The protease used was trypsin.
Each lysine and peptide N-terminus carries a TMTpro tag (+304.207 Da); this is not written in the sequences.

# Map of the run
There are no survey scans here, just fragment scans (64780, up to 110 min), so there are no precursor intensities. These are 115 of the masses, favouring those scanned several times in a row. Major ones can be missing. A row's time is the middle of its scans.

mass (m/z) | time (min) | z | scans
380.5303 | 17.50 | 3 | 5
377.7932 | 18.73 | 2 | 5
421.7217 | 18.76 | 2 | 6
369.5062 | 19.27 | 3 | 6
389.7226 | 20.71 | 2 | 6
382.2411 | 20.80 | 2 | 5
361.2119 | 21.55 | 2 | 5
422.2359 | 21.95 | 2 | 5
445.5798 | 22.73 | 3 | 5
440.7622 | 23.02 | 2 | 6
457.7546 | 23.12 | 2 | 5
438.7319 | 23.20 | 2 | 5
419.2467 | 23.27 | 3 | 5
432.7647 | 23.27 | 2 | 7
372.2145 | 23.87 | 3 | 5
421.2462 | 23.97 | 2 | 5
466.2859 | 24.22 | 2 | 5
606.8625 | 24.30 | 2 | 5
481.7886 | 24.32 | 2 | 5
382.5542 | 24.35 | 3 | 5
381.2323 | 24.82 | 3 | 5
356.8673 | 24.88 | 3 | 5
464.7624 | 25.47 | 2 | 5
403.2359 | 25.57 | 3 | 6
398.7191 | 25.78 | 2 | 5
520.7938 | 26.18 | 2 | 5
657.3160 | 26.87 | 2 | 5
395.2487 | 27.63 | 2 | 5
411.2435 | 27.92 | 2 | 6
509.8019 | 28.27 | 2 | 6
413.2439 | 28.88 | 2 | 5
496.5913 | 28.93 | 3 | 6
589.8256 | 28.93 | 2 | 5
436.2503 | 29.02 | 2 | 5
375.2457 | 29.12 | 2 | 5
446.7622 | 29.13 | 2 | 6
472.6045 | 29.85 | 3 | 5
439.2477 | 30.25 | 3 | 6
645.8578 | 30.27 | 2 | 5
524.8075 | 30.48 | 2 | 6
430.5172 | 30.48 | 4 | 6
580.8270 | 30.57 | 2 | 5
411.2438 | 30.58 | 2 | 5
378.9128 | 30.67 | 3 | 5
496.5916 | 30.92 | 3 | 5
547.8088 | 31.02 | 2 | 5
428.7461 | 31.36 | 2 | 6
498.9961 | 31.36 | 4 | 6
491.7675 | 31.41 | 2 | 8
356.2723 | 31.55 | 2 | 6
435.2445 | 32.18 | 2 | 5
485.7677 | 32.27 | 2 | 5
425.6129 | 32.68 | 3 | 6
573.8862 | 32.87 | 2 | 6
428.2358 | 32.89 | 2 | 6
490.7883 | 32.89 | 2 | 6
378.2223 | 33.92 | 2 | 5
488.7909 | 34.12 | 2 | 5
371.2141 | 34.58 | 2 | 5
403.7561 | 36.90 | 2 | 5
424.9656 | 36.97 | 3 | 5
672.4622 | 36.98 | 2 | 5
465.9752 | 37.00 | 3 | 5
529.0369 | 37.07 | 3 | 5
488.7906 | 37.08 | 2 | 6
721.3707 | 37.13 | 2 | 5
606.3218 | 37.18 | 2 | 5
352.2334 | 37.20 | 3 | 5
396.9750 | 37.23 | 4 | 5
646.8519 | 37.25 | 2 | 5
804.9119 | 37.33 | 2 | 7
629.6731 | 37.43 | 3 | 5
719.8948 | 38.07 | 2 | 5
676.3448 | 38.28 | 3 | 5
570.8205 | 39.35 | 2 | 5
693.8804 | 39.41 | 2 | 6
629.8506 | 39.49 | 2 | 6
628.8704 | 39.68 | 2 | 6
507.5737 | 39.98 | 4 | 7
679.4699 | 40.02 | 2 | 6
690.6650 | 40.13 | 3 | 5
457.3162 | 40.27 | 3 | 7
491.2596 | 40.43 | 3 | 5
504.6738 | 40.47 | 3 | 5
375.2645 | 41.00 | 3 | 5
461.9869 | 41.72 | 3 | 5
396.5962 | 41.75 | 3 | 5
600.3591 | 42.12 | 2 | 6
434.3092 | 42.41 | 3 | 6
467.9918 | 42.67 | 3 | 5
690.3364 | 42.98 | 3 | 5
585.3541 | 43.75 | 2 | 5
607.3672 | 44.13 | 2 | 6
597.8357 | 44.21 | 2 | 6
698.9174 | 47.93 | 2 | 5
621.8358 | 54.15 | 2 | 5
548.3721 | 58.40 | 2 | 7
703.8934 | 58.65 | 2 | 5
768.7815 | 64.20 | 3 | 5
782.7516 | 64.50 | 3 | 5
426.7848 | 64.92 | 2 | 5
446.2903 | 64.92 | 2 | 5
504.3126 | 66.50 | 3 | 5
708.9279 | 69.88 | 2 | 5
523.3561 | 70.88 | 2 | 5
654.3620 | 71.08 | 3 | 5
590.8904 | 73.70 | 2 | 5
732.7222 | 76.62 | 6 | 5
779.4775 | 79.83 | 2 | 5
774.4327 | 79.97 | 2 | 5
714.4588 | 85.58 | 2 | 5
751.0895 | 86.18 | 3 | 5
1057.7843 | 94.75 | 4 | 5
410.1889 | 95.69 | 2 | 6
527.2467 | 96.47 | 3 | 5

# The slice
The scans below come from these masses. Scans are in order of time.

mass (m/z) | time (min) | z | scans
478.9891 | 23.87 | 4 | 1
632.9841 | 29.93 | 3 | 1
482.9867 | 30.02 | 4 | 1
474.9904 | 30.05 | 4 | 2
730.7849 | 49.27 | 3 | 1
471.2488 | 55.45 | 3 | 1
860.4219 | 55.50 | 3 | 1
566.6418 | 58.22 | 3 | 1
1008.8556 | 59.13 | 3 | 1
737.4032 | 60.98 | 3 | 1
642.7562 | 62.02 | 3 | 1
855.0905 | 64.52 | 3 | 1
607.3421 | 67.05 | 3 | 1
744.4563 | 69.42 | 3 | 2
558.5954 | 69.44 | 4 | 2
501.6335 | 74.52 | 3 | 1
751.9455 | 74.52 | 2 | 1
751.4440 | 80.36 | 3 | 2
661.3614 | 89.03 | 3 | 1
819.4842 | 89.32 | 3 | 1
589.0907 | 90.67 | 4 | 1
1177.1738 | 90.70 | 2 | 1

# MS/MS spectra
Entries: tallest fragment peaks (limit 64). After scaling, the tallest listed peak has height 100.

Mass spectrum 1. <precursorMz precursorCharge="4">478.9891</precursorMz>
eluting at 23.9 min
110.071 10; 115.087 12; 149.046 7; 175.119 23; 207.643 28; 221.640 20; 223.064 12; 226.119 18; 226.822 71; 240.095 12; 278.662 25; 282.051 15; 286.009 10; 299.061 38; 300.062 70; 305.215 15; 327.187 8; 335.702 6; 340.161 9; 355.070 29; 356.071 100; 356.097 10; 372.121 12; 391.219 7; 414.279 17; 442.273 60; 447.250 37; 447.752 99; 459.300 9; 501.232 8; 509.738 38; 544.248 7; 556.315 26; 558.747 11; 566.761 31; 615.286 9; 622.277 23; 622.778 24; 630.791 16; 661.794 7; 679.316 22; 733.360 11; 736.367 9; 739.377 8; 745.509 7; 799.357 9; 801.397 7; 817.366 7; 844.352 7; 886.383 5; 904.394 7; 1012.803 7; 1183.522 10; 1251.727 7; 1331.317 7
Annotation:
| m/z | ion |
|---|---|
| 110.07 | H immonium |
| 175.12 | y1 |
| 221.64 | b1 2+ |
| 278.66 | b2 2+ |
| 305.22 | tag ion |
| 327.19 | b3 2+ |
| 340.16 | y8 3+ |
| 391.22 | b4 2+ |
| 414.28 | a1 |
| 442.27 | b1 |
| 501.23 | y8-NH3 2+ |
| 509.74 | y8 2+ |
| 544.25 | y4-NH3 |
| 556.32 | b2 |
| 566.76 | y9 2+ |
| 615.29 | y5-NH3 |
| 622.28 | y10-NH3 2+ |
| 622.78 | y10-NH3 2+ 13C |
| 630.79 | y10 2+ |
| 679.32 | y11 2+ |
| 817.37 | y6-NH3 |
| 904.39 | y7-NH3 |
Assignment: HNPQNPSW[Oxidation]ADRDR (prob. 70%) / other (prob. 30%)

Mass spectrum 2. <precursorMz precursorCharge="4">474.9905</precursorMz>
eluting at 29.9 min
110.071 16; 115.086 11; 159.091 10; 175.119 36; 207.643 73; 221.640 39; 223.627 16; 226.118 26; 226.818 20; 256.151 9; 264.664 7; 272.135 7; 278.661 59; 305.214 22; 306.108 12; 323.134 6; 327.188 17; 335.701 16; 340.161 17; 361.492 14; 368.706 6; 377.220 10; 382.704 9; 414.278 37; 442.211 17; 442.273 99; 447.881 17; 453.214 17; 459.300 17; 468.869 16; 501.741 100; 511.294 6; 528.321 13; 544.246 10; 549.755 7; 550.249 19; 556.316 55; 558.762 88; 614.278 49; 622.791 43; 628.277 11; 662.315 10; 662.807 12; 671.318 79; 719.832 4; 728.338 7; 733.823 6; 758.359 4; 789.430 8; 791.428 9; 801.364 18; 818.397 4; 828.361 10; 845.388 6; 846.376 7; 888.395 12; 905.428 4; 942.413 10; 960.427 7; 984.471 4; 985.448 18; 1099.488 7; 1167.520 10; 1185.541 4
Annotation:
| m/z | ion |
|---|---|
| 110.07 | H immonium |
| 159.09 | W immonium |
| 175.12 | y1 |
| 221.64 | b1 2+ |
| 223.63 | y3 2+ |
| 226.12 | internal PQ |
| 272.14 | y2-H2O |
| 278.66 | b2 2+ |
| 305.21 | tag ion |
| 327.19 | b3 2+ |
| 340.16 | internal NPQ |
| 382.70 | b4-NH3 2+ |
| 414.28 | a1 |
| 442.21 | internal PSWA |
| 442.27 | b1 |
| 447.88 | y11 3+ |
| 453.21 | y7 2+ |
| 501.74 | y8 2+ |
| 528.32 | a2 |
| 544.25 | y4-NH3 |
| 549.76 | y9-H2O 2+ |
| 550.25 | y9-NH3 2+ |
| 556.32 | b2 |
| 558.76 | y9 2+ |
| 614.28 | y10-NH3 2+ |
| 622.79 | y10 2+ |
| 662.32 | y11-H2O 2+ |
| 662.81 | y11-NH3 2+ |
| 671.32 | y11 2+ |
| 719.83 | y12-NH3 2+ |
| 728.34 | y12 2+ |
| 801.36 | y6-NH3 |
| 888.40 | y7-NH3 |
| 905.43 | y7 |
| 984.47 | y8-H2O |
| 985.45 | y8-NH3 |
| 1099.49 | y9-NH3 |
Assignment: HNPQNPSWADRDR (prob. 99%)

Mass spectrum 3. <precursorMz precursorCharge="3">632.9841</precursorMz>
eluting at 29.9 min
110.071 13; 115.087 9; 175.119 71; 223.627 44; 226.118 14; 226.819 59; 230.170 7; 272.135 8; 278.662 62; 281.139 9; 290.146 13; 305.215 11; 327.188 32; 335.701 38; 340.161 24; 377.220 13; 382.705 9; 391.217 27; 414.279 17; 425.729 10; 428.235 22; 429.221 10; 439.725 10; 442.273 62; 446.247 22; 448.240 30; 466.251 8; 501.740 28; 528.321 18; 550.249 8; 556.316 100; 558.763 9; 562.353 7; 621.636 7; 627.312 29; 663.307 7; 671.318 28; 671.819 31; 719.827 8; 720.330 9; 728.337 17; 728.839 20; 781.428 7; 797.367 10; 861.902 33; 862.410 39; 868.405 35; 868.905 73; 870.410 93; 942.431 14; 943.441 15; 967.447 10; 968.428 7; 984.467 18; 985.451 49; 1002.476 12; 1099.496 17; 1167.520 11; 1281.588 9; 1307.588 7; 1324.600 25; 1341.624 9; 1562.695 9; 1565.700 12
The same neutral mass as scan 2, at another charge and at about the same time. Recurring here: that scan's b2 2+, b3 2+, y1, y3 2+, y8 2+, y9 2+, y11 2+ and y12 2+.
Annotation:
| m/z | ion |
|---|---|
| 110.07 | H immonium |
| 175.12 | y1 |
| 223.63 | y3 2+ |
| 226.12 | internal PQ |
| 272.14 | y2-H2O |
| 278.66 | b2 2+ |
| 281.14 | y4 2+ |
| 290.15 | y2 |
| 305.22 | tag ion |
| 327.19 | b3 2+ |
| 340.16 | internal NPQ |
| 382.71 | b4-NH3 2+ |
| 391.22 | b4 2+ |
| 414.28 | a1 |
| 428.24 | y3-H2O |
| 429.22 | y3-NH3 |
| 439.73 | b5-NH3 2+ |
| 442.27 | b1 |
| 446.25 | y3 |
| 448.24 | b5 2+ |
| 501.74 | y8 2+ |
| 528.32 | a2 |
| 550.25 | y9-NH3 2+ |
| 556.32 | b2 |
| 558.76 | y9 2+ |
| 627.31 | prec-NH3 3+ |
| 671.32 | y11 2+ |
| 671.82 | y11 2+ 13C |
| 719.83 | y12-NH3 2+ |
| 720.33 | y12-NH3 2+ 13C |
| 728.34 | y12 2+ |
| 728.84 | y12 2+ 13C |
| 781.43 | b4 |
| 984.47 | y8-H2O |
| 985.45 | y8-NH3 |
| 1002.48 | y8 |
| 1099.50 | y9-NH3 |
| 1324.60 | y11-NH3 |
| 1341.62 | y11 |
Assignment: HNPQNPSWADRDR (prob. 99%)

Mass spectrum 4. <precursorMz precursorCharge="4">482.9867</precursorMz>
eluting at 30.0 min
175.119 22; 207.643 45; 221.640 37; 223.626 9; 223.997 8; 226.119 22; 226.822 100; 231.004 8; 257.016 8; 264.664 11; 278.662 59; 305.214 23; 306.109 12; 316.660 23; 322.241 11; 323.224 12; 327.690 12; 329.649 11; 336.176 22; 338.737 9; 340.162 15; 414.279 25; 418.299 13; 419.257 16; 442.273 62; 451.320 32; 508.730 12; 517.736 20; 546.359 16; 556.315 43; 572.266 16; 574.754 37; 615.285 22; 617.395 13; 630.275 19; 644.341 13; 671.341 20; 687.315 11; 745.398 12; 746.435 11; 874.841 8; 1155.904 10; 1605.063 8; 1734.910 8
Against scan 2, the neutral mass is about 31.98 Da heavier. Shared peaks include that scan's b1, b1 2+, b2, b2 2+, y1 and y3 2+. Shifted by that mass, divided by the ion's charge: scan 2's y8 2+ to 517.74, y9 2+ to 574.75, y11 2+ to 687.32.
Annotation:
| m/z | ion |
|---|---|
| 175.12 | y1 |
| 221.64 | b1 2+ |
| 223.63 | y3 2+ |
| 226.12 | internal PQ |
| 278.66 | b2 2+ |
| 305.21 | tag ion |
| 306.11 | internal SW[Dioxidation] |
| 316.66 | y5 2+ |
| 340.16 | internal NPQ |
| 414.28 | a1 |
| 442.27 | b1 |
| 508.73 | y8-H2O 2+ |
| 517.74 | y8 2+ |
| 556.32 | b2 |
| 574.75 | y9 2+ |
| 615.29 | y5-NH3 |
| 630.28 | y10-NH3 2+ |
| 687.32 | y11 2+ |
Assignment: HNPQNPSW[Dioxidation]ADRDR (prob. 85%) / other (prob. 15%)

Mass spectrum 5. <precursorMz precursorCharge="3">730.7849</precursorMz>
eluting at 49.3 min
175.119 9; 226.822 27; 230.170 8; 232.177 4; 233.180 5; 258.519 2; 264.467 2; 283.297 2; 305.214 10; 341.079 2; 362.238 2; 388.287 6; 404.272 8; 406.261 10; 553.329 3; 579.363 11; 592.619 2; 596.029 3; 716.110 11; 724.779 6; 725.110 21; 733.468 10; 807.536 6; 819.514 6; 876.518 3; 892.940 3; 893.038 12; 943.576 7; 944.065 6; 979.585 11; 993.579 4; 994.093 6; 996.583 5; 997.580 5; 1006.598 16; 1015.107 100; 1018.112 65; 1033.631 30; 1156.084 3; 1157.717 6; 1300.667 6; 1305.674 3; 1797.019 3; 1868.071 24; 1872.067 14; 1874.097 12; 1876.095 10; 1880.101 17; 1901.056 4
Annotation:
| m/z | ion |
|---|---|
| 175.12 | y1 |
| 305.21 | tag ion |
| 404.27 | y4 2+ |
| 406.26 | b1 |
| 553.33 | b2 |
| 579.36 | b5 2+ |
| 724.78 | prec-H2O 3+ |
| 725.11 | prec-NH3 3+ |
| 733.47 | y7 2+ |
| 807.54 | y4 |
| 819.51 | y9 2+ |
| 893.04 | y10 2+ |
| 1033.63 | y6 |
| 1157.72 | b5 |
Assignment: TFTAKPETVKR (prob. 99%)

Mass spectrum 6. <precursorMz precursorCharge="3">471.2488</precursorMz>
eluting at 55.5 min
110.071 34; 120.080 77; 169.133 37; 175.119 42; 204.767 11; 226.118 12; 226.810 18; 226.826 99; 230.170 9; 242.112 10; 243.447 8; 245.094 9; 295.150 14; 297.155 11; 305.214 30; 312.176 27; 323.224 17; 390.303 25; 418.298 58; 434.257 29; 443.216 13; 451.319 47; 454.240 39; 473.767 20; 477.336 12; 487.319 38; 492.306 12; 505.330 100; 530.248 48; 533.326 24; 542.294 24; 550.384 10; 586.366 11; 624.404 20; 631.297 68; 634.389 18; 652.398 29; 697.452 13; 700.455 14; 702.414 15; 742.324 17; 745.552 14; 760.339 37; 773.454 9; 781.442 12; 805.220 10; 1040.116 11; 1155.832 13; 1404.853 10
Annotation:
| m/z | ion |
|---|---|
| 110.07 | H immonium |
| 120.08 | F immonium |
| 175.12 | y1 |
| 295.15 | y2-NH3 |
| 305.21 | tag ion |
| 312.18 | y2 |
| 390.30 | a1 |
| 418.30 | b1 |
| 443.22 | y3 |
| 477.34 | a2 |
| 487.32 | b2-H2O |
| 505.33 | b2 |
| 530.25 | y4 |
| 624.40 | a3 |
| 631.30 | y5 |
| 634.39 | b3-H2O |
| 652.40 | b3 |
| 742.32 | y6-H2O |
| 760.34 | y6 |
| 781.44 | b4 |
Assignment: LSFETSMHR (prob. 99%)

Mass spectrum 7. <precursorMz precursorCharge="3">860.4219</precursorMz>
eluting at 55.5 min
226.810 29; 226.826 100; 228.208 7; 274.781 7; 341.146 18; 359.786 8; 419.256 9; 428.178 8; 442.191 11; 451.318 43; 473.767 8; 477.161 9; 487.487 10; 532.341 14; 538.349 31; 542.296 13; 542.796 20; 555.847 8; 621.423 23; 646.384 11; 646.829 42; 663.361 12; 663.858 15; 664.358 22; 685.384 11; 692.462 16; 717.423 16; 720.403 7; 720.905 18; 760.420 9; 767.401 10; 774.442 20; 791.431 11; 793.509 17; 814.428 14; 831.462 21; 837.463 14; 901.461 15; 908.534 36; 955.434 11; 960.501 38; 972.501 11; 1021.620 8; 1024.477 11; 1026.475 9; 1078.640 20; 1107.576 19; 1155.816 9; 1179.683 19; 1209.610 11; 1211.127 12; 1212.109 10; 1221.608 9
Annotation:
| m/z | ion |
|---|---|
| 419.26 | b1 |
| 451.32 | y1 |
| 532.34 | b2 |
| 538.35 | y2 |
| 646.38 | b3 |
| 685.38 | y3 |
| 717.42 | b4 |
| 774.44 | b5 |
| 814.43 | y4 |
| 831.46 | b6 |
| 837.46 | y5-CH4SO |
| 901.46 | y5 |
| 960.50 | b7 |
| 972.50 | y6 |
| 1107.58 | b8 |
| 1221.61 | b9 |
Assignment: NINAGGEFNADEAASEM[Oxidation]SK (prob. 99%)

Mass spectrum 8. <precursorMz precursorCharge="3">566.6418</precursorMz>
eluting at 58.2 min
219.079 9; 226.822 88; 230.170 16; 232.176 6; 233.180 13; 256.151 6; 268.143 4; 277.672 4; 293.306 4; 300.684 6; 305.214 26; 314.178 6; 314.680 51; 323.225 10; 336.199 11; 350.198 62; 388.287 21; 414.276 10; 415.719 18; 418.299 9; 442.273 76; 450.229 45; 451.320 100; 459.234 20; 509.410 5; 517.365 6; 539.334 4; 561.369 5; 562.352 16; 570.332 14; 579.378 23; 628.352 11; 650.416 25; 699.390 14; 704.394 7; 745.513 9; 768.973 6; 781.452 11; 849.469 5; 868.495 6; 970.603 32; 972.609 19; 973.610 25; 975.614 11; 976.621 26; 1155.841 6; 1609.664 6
Annotation:
| m/z | ion |
|---|---|
| 219.08 | internal MS |
| 305.21 | tag ion |
| 314.68 | b2 2+ |
| 350.20 | b3 2+ |
| 414.28 | a1 |
| 415.72 | b4 2+ |
| 442.27 | b1 |
| 450.23 | b5-H2O 2+ |
| 451.32 | y1 |
| 459.23 | b5 2+ |
| 561.37 | y2-H2O |
| 562.35 | y2-NH3 |
| 579.38 | y2 |
| 628.35 | b2 |
| 650.42 | y3 |
| 699.39 | b3 |
| 781.45 | y4 |
| 868.50 | y5 |
Assignment: HWAMSMAQK (prob. 99%)

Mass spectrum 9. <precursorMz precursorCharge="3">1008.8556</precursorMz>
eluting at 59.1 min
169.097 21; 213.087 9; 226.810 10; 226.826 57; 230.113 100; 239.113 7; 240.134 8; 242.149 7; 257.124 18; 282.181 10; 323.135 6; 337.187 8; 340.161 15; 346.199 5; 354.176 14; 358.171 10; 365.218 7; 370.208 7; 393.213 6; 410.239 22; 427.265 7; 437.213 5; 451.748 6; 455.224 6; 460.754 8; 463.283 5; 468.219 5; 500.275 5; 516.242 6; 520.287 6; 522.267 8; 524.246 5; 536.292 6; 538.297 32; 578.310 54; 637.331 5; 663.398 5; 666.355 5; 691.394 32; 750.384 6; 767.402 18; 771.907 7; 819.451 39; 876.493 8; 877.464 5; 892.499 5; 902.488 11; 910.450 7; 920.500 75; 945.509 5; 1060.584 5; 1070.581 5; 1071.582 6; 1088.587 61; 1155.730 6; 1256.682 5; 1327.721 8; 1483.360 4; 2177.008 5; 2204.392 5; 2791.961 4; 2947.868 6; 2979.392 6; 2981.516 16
Annotation:
| m/z | ion |
|---|---|
| 169.10 | internal PA |
| 213.09 | y2-NH3 |
| 230.11 | y2 |
| 240.13 | internal APA |
| 242.15 | internal IQ |
| 257.12 | internal QQ |
| 282.18 | internal PAI |
| 337.19 | internal PAPA |
| 340.16 | y3-H2O |
| 354.18 | internal QQP |
| 358.17 | y3 |
| 370.21 | internal IQQ |
| 410.24 | internal QPAI |
| 455.22 | internal TQQP |
| 463.28 | b2 |
| 468.22 | y4-H2O |
| 522.27 | internal PAPAAN |
| 538.30 | internal PAIQQ |
| 578.31 | b3 |
| 663.40 | a4 |
| 691.39 | b4 |
| 750.38 | y7-NH3 |
| 767.40 | y7 |
| 819.45 | b5 |
| 892.50 | a6 |
| 902.49 | b6-H2O |
| 920.50 | b6 |
| 1070.58 | b8-H2O |
| 1071.58 | b8-H2O 13C |
| 1088.59 | b8 |
| 1256.68 | b10 |
| 1327.72 | b11 |
Assignment: SADIQTPAPAANTSISATQQPAIQQPN (prob. 90%)

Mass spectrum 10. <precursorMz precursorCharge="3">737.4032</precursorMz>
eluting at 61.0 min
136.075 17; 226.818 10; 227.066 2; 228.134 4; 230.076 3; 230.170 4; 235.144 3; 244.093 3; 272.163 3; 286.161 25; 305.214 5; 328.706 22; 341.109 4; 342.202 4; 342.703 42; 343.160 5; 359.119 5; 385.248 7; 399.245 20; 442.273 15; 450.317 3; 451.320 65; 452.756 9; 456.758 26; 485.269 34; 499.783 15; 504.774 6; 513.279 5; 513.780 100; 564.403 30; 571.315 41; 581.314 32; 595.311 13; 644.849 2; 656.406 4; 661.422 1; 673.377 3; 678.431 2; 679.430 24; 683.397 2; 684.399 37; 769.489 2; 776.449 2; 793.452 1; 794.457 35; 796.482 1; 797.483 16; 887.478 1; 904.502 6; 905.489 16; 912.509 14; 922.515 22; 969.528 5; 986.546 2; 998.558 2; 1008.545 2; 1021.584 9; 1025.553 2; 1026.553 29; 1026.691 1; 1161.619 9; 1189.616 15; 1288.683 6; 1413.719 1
Annotation:
| m/z | ion |
|---|---|
| 136.08 | Y immonium |
| 228.13 | internal VQ |
| 230.08 | internal DGG |
| 244.09 | internal QD |
| 286.16 | b2 2+ |
| 305.21 | tag ion |
| 342.20 | internal IID |
| 342.70 | b3 2+ |
| 343.16 | internal VQD |
| 359.12 | internal QDD |
| 399.25 | b4 2+ |
| 442.27 | b1 |
| 451.32 | y1 |
| 452.76 | y5-H2O 2+ |
| 456.76 | b5 2+ |
| 485.27 | b6 2+ |
| 504.77 | b7-H2O 2+ |
| 513.78 | b7 2+ |
| 564.40 | y2 |
| 571.32 | b2 |
| 595.31 | b8 2+ |
| 644.85 | b9 2+ |
| 656.41 | a3 |
| 661.42 | y3-H2O |
| 679.43 | y3 |
| 684.40 | b3 |
| 769.49 | a4 |
| 776.45 | y4-H2O |
| 794.46 | y4 |
| 797.48 | b4 |
| 904.50 | y5-H2O |
| 905.49 | y5-NH3 |
| 912.51 | b5 |
| 922.52 | y5 |
| 969.53 | b6 |
| 998.56 | a7 |
| 1008.55 | b7-H2O |
| 1021.58 | y6 |
| 1026.55 | b7 |
| 1161.62 | a8 |
| 1189.62 | b8 |
| 1288.68 | b9 |
| 1413.72 | y10 |
Assignment: HEIIDGGYVQDDIK (prob. 99%)

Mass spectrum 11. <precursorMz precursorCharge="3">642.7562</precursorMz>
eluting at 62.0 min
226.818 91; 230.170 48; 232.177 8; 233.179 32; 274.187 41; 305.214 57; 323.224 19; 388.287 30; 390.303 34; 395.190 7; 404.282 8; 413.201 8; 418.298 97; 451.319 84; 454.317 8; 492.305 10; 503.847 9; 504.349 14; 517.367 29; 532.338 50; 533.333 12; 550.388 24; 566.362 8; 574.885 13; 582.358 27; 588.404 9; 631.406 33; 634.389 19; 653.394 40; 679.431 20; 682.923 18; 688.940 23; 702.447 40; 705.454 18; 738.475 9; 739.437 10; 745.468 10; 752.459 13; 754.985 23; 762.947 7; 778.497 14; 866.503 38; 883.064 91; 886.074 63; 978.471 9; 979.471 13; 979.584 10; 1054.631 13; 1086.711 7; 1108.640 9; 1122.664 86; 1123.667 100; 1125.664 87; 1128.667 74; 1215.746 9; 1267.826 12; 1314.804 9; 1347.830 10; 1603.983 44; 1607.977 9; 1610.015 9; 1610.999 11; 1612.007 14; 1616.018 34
Annotation:
| m/z | ion |
|---|---|
| 305.21 | tag ion |
| 390.30 | a1 |
| 418.30 | b1 |
| 451.32 | y1 |
| 517.37 | b2 |
| 550.39 | y2 |
| 574.89 | b6 2+ |
| 588.40 | b3 |
| 679.43 | y3 |
| 688.94 | b8 2+ |
| 705.45 | y8 2+ |
| 738.48 | b9 2+ |
| 754.99 | y9 2+ |
| 778.50 | y4 |
| 1267.83 | y6 |
Assignment: IVAAGKVEVK (prob. 99%)

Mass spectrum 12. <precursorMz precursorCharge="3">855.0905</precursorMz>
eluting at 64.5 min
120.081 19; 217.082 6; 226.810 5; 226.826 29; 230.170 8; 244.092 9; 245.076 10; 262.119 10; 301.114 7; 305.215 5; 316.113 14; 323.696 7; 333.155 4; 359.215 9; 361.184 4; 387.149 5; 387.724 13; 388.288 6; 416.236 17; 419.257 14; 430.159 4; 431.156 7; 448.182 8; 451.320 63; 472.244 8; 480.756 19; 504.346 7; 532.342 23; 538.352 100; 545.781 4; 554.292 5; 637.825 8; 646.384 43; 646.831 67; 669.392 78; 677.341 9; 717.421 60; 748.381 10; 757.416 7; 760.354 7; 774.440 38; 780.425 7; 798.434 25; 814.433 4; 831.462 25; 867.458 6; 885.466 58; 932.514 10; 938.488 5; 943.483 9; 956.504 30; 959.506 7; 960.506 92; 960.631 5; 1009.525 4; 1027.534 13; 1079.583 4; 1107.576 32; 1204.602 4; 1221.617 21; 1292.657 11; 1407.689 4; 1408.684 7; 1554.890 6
Compared with scan 7, the neutral mass is about 15.99 Da lighter. Shared peaks include that scan's b4, b5, b6, b7, b8, b9, y1 and y2. Shifted by that mass: that scan's y3 to 669.39, y4 to 798.43, y5 to 885.47, y6 to 956.50.
Annotation:
| m/z | ion |
|---|---|
| 120.08 | F immonium |
| 217.08 | internal SE |
| 244.09 | internal GGE |
| 245.08 | internal DE |
| 262.12 | internal FN |
| 301.11 | internal NAD |
| 305.22 | tag ion |
| 316.11 | internal ADE |
| 333.16 | internal FNA |
| 387.15 | internal ADEA |
| 419.26 | b1 |
| 430.16 | internal NADE |
| 448.18 | internal GEFN |
| 451.32 | y1 |
| 504.35 | a2 |
| 532.34 | b2 |
| 538.35 | y2 |
| 646.38 | b3 |
| 669.39 | y3 |
| 717.42 | b4 |
| 757.42 | b5-NH3 |
| 774.44 | b5 |
| 780.43 | y4-H2O |
| 798.43 | y4 |
| 814.43 | b6-NH3 |
| 831.46 | b6 |
| 867.46 | y5-H2O |
| 885.47 | y5 |
| 932.51 | a7 |
| 938.49 | y6-H2O |
| 943.48 | b7-NH3 |
| 956.50 | y6 |
| 960.51 | b7 |
| 1009.53 | y7-H2O |
| 1027.53 | y7 |
| 1079.58 | a8 |
| 1107.58 | b8 |
| 1204.60 | b9-NH3 |
| 1221.62 | b9 |
| 1292.66 | b10 |
| 1407.69 | b11 |
| 1408.68 | b11 13C |
Assignment: NINAGGEFNADEAASEMSK (prob. 99%)

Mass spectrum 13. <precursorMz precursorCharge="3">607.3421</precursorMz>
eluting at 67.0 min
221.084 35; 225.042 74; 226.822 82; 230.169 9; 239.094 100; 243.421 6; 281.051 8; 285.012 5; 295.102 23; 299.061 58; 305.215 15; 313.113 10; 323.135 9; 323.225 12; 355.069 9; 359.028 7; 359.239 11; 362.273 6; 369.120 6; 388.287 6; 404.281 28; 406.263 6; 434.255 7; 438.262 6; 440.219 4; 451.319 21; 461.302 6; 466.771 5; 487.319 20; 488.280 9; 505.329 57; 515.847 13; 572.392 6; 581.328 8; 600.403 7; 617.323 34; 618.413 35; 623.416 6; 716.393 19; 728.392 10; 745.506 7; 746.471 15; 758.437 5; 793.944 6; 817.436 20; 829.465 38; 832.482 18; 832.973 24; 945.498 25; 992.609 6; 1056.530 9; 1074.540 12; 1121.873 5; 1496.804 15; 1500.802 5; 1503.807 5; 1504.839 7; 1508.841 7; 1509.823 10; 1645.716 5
Annotation:
| m/z | ion |
|---|---|
| 305.22 | tag ion |
| 359.24 | y3 |
| 404.28 | b1 |
| 487.32 | b2-H2O |
| 488.28 | y4 |
| 505.33 | b2 |
| 600.40 | b3-H2O |
| 617.32 | y5 |
| 618.41 | b3 |
| 716.39 | y6 |
| 746.47 | b4 |
| 817.44 | y7 |
| 945.50 | y9 |
| 1056.53 | y10-H2O |
| 1074.54 | y10 |
Assignment: VTLQEGATVEEAIR (prob. 99%)

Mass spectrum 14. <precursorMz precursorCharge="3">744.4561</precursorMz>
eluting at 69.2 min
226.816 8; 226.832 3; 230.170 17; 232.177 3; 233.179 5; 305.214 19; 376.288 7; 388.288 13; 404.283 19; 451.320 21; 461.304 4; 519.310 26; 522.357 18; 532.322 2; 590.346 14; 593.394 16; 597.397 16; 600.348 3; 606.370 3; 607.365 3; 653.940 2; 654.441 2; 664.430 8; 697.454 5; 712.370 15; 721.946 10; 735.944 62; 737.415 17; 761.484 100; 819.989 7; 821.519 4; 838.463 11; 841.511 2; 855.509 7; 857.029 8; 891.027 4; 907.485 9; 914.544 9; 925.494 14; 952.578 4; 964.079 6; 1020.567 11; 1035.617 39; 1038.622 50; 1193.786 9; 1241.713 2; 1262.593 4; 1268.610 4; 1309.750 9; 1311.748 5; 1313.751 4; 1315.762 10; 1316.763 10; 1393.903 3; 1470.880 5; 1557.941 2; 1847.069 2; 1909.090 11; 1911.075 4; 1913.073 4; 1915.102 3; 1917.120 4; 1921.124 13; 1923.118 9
Annotation:
| m/z | ion |
|---|---|
| 305.21 | tag ion |
| 376.29 | a1 |
| 404.28 | b1 |
| 451.32 | y1 |
| 519.31 | b2 |
| 522.36 | y2 |
| 590.35 | b3 |
| 593.39 | y3 |
| 597.40 | y6 2+ |
| 653.94 | y7 2+ |
| 654.44 | y7 2+ 13C |
| 664.43 | y4 |
| 697.45 | y8 2+ |
| 735.94 | b8 2+ |
| 737.42 | b4 |
| 761.48 | y5 |
| 819.99 | b10 2+ |
| 821.52 | y10 2+ |
| 838.46 | b5 |
| 855.51 | b11 2+ |
| 857.03 | y11 2+ |
| 891.03 | b12 2+ |
| 907.49 | b6-H2O |
| 914.54 | y12 2+ |
| 925.49 | b6 |
| 1020.57 | b7-H2O |
| 1193.79 | y6 |
| 1393.90 | y8 |
| 1470.88 | b8 |
Assignment: VDAFTSIKPAAAK (prob. 99%)

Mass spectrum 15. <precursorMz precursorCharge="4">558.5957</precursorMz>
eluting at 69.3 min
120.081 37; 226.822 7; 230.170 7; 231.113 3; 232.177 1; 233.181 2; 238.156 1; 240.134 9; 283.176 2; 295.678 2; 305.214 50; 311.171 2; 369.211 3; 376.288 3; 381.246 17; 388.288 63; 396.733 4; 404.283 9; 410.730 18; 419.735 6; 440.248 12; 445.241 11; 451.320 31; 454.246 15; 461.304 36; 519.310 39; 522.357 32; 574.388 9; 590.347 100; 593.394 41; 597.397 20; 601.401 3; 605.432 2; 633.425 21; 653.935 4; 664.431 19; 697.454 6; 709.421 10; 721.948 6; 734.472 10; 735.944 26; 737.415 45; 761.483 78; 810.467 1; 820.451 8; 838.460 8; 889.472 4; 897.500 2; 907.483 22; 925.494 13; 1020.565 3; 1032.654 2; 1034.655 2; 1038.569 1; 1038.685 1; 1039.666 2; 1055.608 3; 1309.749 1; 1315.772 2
Same neutral mass as scan 14, at another charge and at about the same time. Shared peaks include scan 14's y1, y2, y3, y4, y5, y6 2+, y7 2+ and y8 2+.
Annotation:
| m/z | ion |
|---|---|
| 120.08 | F immonium |
| 240.13 | internal PAA |
| 305.21 | tag ion |
| 311.17 | internal PAAA |
| 376.29 | a1 |
| 381.25 | y5 2+ |
| 404.28 | b1 |
| 451.32 | y1 |
| 519.31 | b2 |
| 522.36 | y2 |
| 590.35 | b3 |
| 593.39 | y3 |
| 597.40 | y6 2+ |
| 601.40 | internal KPA |
| 633.43 | internal SIK |
| 653.94 | y7 2+ |
| 664.43 | y4 |
| 697.45 | y8 2+ |
| 709.42 | a4 |
| 734.47 | internal TSIK |
| 735.94 | b8 2+ |
| 737.42 | b4 |
| 761.48 | y5 |
| 810.47 | a5 |
| 820.45 | b5-H2O |
| 838.46 | b5 |
| 897.50 | a6 |
| 907.48 | b6-H2O |
| 925.49 | b6 |
| 1020.57 | b7-H2O |
| 1038.57 | b7 |
Assignment: VDAFTSIKPAAAK (prob. 99%)

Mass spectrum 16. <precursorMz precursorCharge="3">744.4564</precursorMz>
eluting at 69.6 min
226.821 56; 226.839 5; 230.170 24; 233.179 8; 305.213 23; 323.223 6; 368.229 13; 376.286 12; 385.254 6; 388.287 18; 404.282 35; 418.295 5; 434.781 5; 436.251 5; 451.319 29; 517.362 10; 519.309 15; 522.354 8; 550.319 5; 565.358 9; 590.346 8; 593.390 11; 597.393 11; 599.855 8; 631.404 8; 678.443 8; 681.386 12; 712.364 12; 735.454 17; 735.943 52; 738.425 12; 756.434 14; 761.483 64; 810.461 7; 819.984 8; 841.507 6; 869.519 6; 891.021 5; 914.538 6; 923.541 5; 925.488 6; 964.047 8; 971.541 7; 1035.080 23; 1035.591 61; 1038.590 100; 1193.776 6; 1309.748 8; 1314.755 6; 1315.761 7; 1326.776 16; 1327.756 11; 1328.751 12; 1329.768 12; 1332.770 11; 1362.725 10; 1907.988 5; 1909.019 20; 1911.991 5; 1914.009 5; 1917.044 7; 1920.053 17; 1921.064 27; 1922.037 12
Same precursor as scan 14 and at about the same time. Recurring here: that scan's b12 2+, y1, y2, y3, y5, y6, y6 2+ and y12 2+.
Annotation:
| m/z | ion |
|---|---|
| 305.21 | tag ion |
| 376.29 | a1 |
| 404.28 | b1 |
| 451.32 | y1 |
| 519.31 | b2 |
| 522.35 | y2 |
| 590.35 | b3 |
| 593.39 | y3 |
| 597.39 | y6 2+ |
| 735.94 | b8 2+ |
| 761.48 | y5 |
| 819.98 | b10 2+ |
| 891.02 | b12 2+ |
| 914.54 | y12 2+ |
| 925.49 | b6 |
| 1038.59 | b7 |
| 1193.78 | y6 |
Assignment: VDAFTSIKPAAAK (prob. 99%)

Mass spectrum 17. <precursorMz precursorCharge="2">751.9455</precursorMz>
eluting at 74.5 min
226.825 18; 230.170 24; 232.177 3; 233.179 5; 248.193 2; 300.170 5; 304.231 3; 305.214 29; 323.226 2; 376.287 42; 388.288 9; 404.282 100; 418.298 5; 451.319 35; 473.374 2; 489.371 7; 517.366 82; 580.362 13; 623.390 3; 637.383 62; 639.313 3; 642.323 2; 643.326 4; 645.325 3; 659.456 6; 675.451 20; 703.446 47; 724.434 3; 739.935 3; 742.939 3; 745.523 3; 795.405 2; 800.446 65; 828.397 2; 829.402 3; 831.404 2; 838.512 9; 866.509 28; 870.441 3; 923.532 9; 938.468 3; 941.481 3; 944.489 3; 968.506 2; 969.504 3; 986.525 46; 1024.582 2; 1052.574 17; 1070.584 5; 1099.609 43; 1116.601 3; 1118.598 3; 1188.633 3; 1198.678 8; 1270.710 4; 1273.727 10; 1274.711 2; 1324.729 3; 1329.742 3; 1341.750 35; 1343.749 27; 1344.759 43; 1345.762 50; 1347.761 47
Annotation:
| m/z | ion |
|---|---|
| 300.17 | internal LW |
| 305.21 | tag ion |
| 376.29 | a1 |
| 404.28 | b1 |
| 451.32 | y1 |
| 489.37 | a2 |
| 517.37 | b2 |
| 580.36 | y2 |
| 637.38 | y3 |
| 675.45 | a3 |
| 703.45 | b3 |
| 742.94 | prec-H2O 2+ |
| 800.45 | y4 |
| 838.51 | a4 |
| 866.51 | b4 |
| 923.53 | b5 |
| 968.51 | y5-H2O |
| 969.50 | y5-NH3 |
| 986.53 | y5 |
| 1024.58 | a6 |
| 1052.57 | b6 |
| 1099.61 | y6 |
Assignment: VLWYGEK (prob. 99%)

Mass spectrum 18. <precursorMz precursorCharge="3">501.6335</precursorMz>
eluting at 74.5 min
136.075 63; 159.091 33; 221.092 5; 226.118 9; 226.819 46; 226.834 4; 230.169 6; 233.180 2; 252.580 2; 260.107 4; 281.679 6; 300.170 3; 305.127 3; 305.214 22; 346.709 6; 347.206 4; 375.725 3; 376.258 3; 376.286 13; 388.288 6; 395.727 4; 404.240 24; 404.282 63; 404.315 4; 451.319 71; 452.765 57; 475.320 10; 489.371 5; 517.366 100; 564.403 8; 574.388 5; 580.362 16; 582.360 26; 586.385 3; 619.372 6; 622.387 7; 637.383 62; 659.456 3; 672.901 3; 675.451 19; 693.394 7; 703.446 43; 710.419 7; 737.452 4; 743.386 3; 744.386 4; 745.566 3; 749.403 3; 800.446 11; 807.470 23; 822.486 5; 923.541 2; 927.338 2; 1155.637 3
Same neutral mass as scan 17, at another charge and at about the same time. Recurring here: that scan's b1, b2, b3, y1, y2, y3 and y4.
Annotation:
| m/z | ion |
|---|---|
| 136.08 | Y immonium |
| 159.09 | W immonium |
| 221.09 | internal YG |
| 281.68 | y2-H2O 2+ |
| 300.17 | internal LW |
| 305.21 | tag ion |
| 376.29 | a1 |
| 404.28 | b1 |
| 451.32 | y1 |
| 489.37 | a2 |
| 517.37 | b2 |
| 580.36 | y2 |
| 619.37 | y3-H2O |
| 637.38 | y3 |
| 675.45 | a3 |
| 703.45 | b3 |
| 800.45 | y4 |
Assignment: VLWYGEK (prob. 99%)

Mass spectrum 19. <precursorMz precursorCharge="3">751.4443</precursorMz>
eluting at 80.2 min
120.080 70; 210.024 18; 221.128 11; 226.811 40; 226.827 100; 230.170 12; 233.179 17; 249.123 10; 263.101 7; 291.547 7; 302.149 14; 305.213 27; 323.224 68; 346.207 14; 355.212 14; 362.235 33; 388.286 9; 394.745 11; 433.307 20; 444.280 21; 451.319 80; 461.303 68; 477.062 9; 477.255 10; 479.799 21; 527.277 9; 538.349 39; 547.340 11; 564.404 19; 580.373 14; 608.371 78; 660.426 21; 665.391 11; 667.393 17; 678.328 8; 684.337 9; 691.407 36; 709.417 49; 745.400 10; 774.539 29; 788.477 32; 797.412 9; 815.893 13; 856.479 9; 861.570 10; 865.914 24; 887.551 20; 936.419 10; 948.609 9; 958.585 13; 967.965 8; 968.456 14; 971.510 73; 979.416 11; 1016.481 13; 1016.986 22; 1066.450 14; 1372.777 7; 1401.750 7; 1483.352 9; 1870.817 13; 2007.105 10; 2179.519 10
Annotation:
| m/z | ion |
|---|---|
| 305.21 | tag ion |
| 433.31 | y1-H2O |
| 451.32 | y1 |
| 547.34 | b2 |
| 564.40 | y2 |
| 660.43 | b3 |
| 774.54 | y4 |
| 788.48 | b4 |
| 861.57 | y5 |
| 887.55 | b5 |
| 948.61 | y6 |
| 958.59 | b6 |
Assignment: ELIQVAM[Oxidation]AQSSPLIK (prob. 99%)

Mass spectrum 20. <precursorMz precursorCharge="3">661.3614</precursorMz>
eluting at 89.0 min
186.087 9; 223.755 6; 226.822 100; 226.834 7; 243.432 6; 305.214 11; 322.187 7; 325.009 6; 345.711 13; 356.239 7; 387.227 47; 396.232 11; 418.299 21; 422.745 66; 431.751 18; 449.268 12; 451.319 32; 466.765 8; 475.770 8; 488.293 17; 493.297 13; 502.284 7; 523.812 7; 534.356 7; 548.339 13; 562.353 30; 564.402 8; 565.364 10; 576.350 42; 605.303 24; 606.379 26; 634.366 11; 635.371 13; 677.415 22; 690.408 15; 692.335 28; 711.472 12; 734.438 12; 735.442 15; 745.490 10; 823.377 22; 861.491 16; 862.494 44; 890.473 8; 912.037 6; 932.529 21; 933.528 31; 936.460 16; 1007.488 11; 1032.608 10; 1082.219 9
Annotation:
| m/z | ion |
|---|---|
| 305.21 | tag ion |
| 322.19 | y2 |
| 449.27 | b2 |
| 534.36 | a3 |
| 562.35 | b3 |
| 605.30 | y5 |
| 690.41 | b4 |
| 692.34 | y6 |
| 823.38 | y7 |
| 862.49 | b6 |
| 936.46 | y8 |
| 1007.49 | y9 |
Assignment: SGLQTALALMSGPEFR (prob. 99%)

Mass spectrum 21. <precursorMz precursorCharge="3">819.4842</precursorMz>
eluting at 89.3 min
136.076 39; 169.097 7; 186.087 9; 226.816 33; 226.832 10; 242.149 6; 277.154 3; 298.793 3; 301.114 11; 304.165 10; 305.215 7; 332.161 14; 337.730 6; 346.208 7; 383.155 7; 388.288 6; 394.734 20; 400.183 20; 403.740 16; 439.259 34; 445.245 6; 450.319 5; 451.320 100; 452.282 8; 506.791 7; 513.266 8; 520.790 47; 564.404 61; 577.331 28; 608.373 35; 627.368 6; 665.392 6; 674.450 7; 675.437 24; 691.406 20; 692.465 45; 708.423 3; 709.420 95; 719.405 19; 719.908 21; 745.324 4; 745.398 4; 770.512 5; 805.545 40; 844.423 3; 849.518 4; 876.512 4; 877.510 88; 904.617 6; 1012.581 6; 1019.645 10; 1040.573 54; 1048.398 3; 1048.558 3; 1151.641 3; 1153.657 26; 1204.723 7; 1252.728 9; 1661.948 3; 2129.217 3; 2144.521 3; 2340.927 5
Annotation:
| m/z | ion |
|---|---|
| 136.08 | Y immonium |
| 169.10 | internal PA |
| 186.09 | internal NA |
| 242.15 | internal IQ |
| 277.15 | internal YL |
| 301.11 | internal NAD |
| 305.22 | tag ion |
| 332.16 | internal PAY |
| 400.18 | internal VNAD |
| 445.25 | internal PAYL |
| 451.32 | y1 |
| 452.28 | b1 |
| 564.40 | y2 |
| 608.37 | b3 |
| 674.45 | y3-H2O |
| 675.44 | y3-NH3 |
| 691.41 | b4-H2O |
| 692.47 | y3 |
| 709.42 | b4 |
| 805.55 | y4 |
| 849.52 | a6 |
| 877.51 | b6 |
| 904.62 | y5 |
| 1012.58 | a7 |
| 1019.65 | y6 |
| 1040.57 | b7 |
| 1153.66 | b8 |
| 1204.72 | y8 |
| 1252.73 | b9 |
Assignment: FGVTPAYLVNADVIQIK (prob. 99%)

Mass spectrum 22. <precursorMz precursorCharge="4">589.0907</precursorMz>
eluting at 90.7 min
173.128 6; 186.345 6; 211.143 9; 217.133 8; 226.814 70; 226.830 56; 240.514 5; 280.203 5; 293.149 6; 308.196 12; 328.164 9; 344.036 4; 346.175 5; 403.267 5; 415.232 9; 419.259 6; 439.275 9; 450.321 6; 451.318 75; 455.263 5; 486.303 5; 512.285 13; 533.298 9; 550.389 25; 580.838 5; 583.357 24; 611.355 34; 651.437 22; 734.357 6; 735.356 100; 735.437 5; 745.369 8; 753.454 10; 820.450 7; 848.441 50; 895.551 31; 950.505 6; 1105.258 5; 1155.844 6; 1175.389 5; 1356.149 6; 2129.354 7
Annotation:
| m/z | ion |
|---|---|
| 211.14 | internal LP |
| 308.20 | internal LPP |
| 328.16 | internal PFT-H2O |
| 346.18 | internal PFT |
| 415.23 | internal PLFG |
| 419.26 | b1 |
| 439.28 | y5-H2O 2+ |
| 451.32 | y1 |
| 455.26 | internal PPLF |
| 512.29 | internal PPLFG |
| 533.30 | b2 |
| 550.39 | y2 |
| 611.36 | internal PPLFGV |
| 651.44 | y3 |
| 735.36 | b4 |
| 753.45 | y11 2+ |
| 820.45 | a5 |
| 848.44 | b5 |
| 895.55 | y5 |
Assignment: NNSDLPPLFGVPFTVK (prob. 99%)

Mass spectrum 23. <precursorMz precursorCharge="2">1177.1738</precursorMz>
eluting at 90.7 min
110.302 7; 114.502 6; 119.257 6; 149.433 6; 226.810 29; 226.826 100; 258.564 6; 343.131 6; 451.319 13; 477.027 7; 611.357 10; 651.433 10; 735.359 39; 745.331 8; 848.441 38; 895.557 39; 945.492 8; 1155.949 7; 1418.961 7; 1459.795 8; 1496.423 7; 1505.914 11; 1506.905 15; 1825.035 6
The same neutral mass as scan 22, at another charge and at about the same time. Shared peaks include scan 22's b4, b5, y1, y3 and y5.
Annotation:
| m/z | ion |
|---|---|
| 451.32 | y1 |
| 611.36 | internal PPLFGV |
| 651.43 | y3 |
| 735.36 | b4 |
| 848.44 | b5 |
| 895.56 | y5 |
| 945.49 | b6 |
| 1505.91 | y11 |
| 1506.91 | y11 13C |
Assignment: NNSDLPPLFGVPFTVK (prob. 90%)

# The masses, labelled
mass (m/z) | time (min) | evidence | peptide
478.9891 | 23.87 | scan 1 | HNPQNPSW[Oxidation]ADRDR (uncertain)
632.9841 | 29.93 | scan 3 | HNPQNPSWADRDR
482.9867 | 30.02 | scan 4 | HNPQNPSW[Dioxidation]ADRDR
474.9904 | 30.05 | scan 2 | HNPQNPSWADRDR
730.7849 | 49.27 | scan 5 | TFTAKPETVKR
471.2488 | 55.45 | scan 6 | LSFETSMHR
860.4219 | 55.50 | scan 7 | NINAGGEFNADEAASEM[Oxidation]SK
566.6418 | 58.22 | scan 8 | HWAMSMAQK
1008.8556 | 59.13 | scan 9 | SADIQTPAPAANTSISATQQPAIQQPN
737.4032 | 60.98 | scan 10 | HEIIDGGYVQDDIK
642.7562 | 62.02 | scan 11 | IVAAGKVEVK
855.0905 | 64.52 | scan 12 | NINAGGEFNADEAASEMSK
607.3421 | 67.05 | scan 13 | VTLQEGATVEEAIR
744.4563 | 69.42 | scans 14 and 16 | VDAFTSIKPAAAK
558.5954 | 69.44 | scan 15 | VDAFTSIKPAAAK
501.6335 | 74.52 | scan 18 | VLWYGEK
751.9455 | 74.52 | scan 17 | VLWYGEK
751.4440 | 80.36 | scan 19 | ELIQVAM[Oxidation]AQSSPLIK
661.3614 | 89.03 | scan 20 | SGLQTALALMSGPEFR
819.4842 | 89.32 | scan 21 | FGVTPAYLVNADVIQIK
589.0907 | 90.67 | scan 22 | NNSDLPPLFGVPFTVK
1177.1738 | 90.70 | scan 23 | NNSDLPPLFGVPFTVK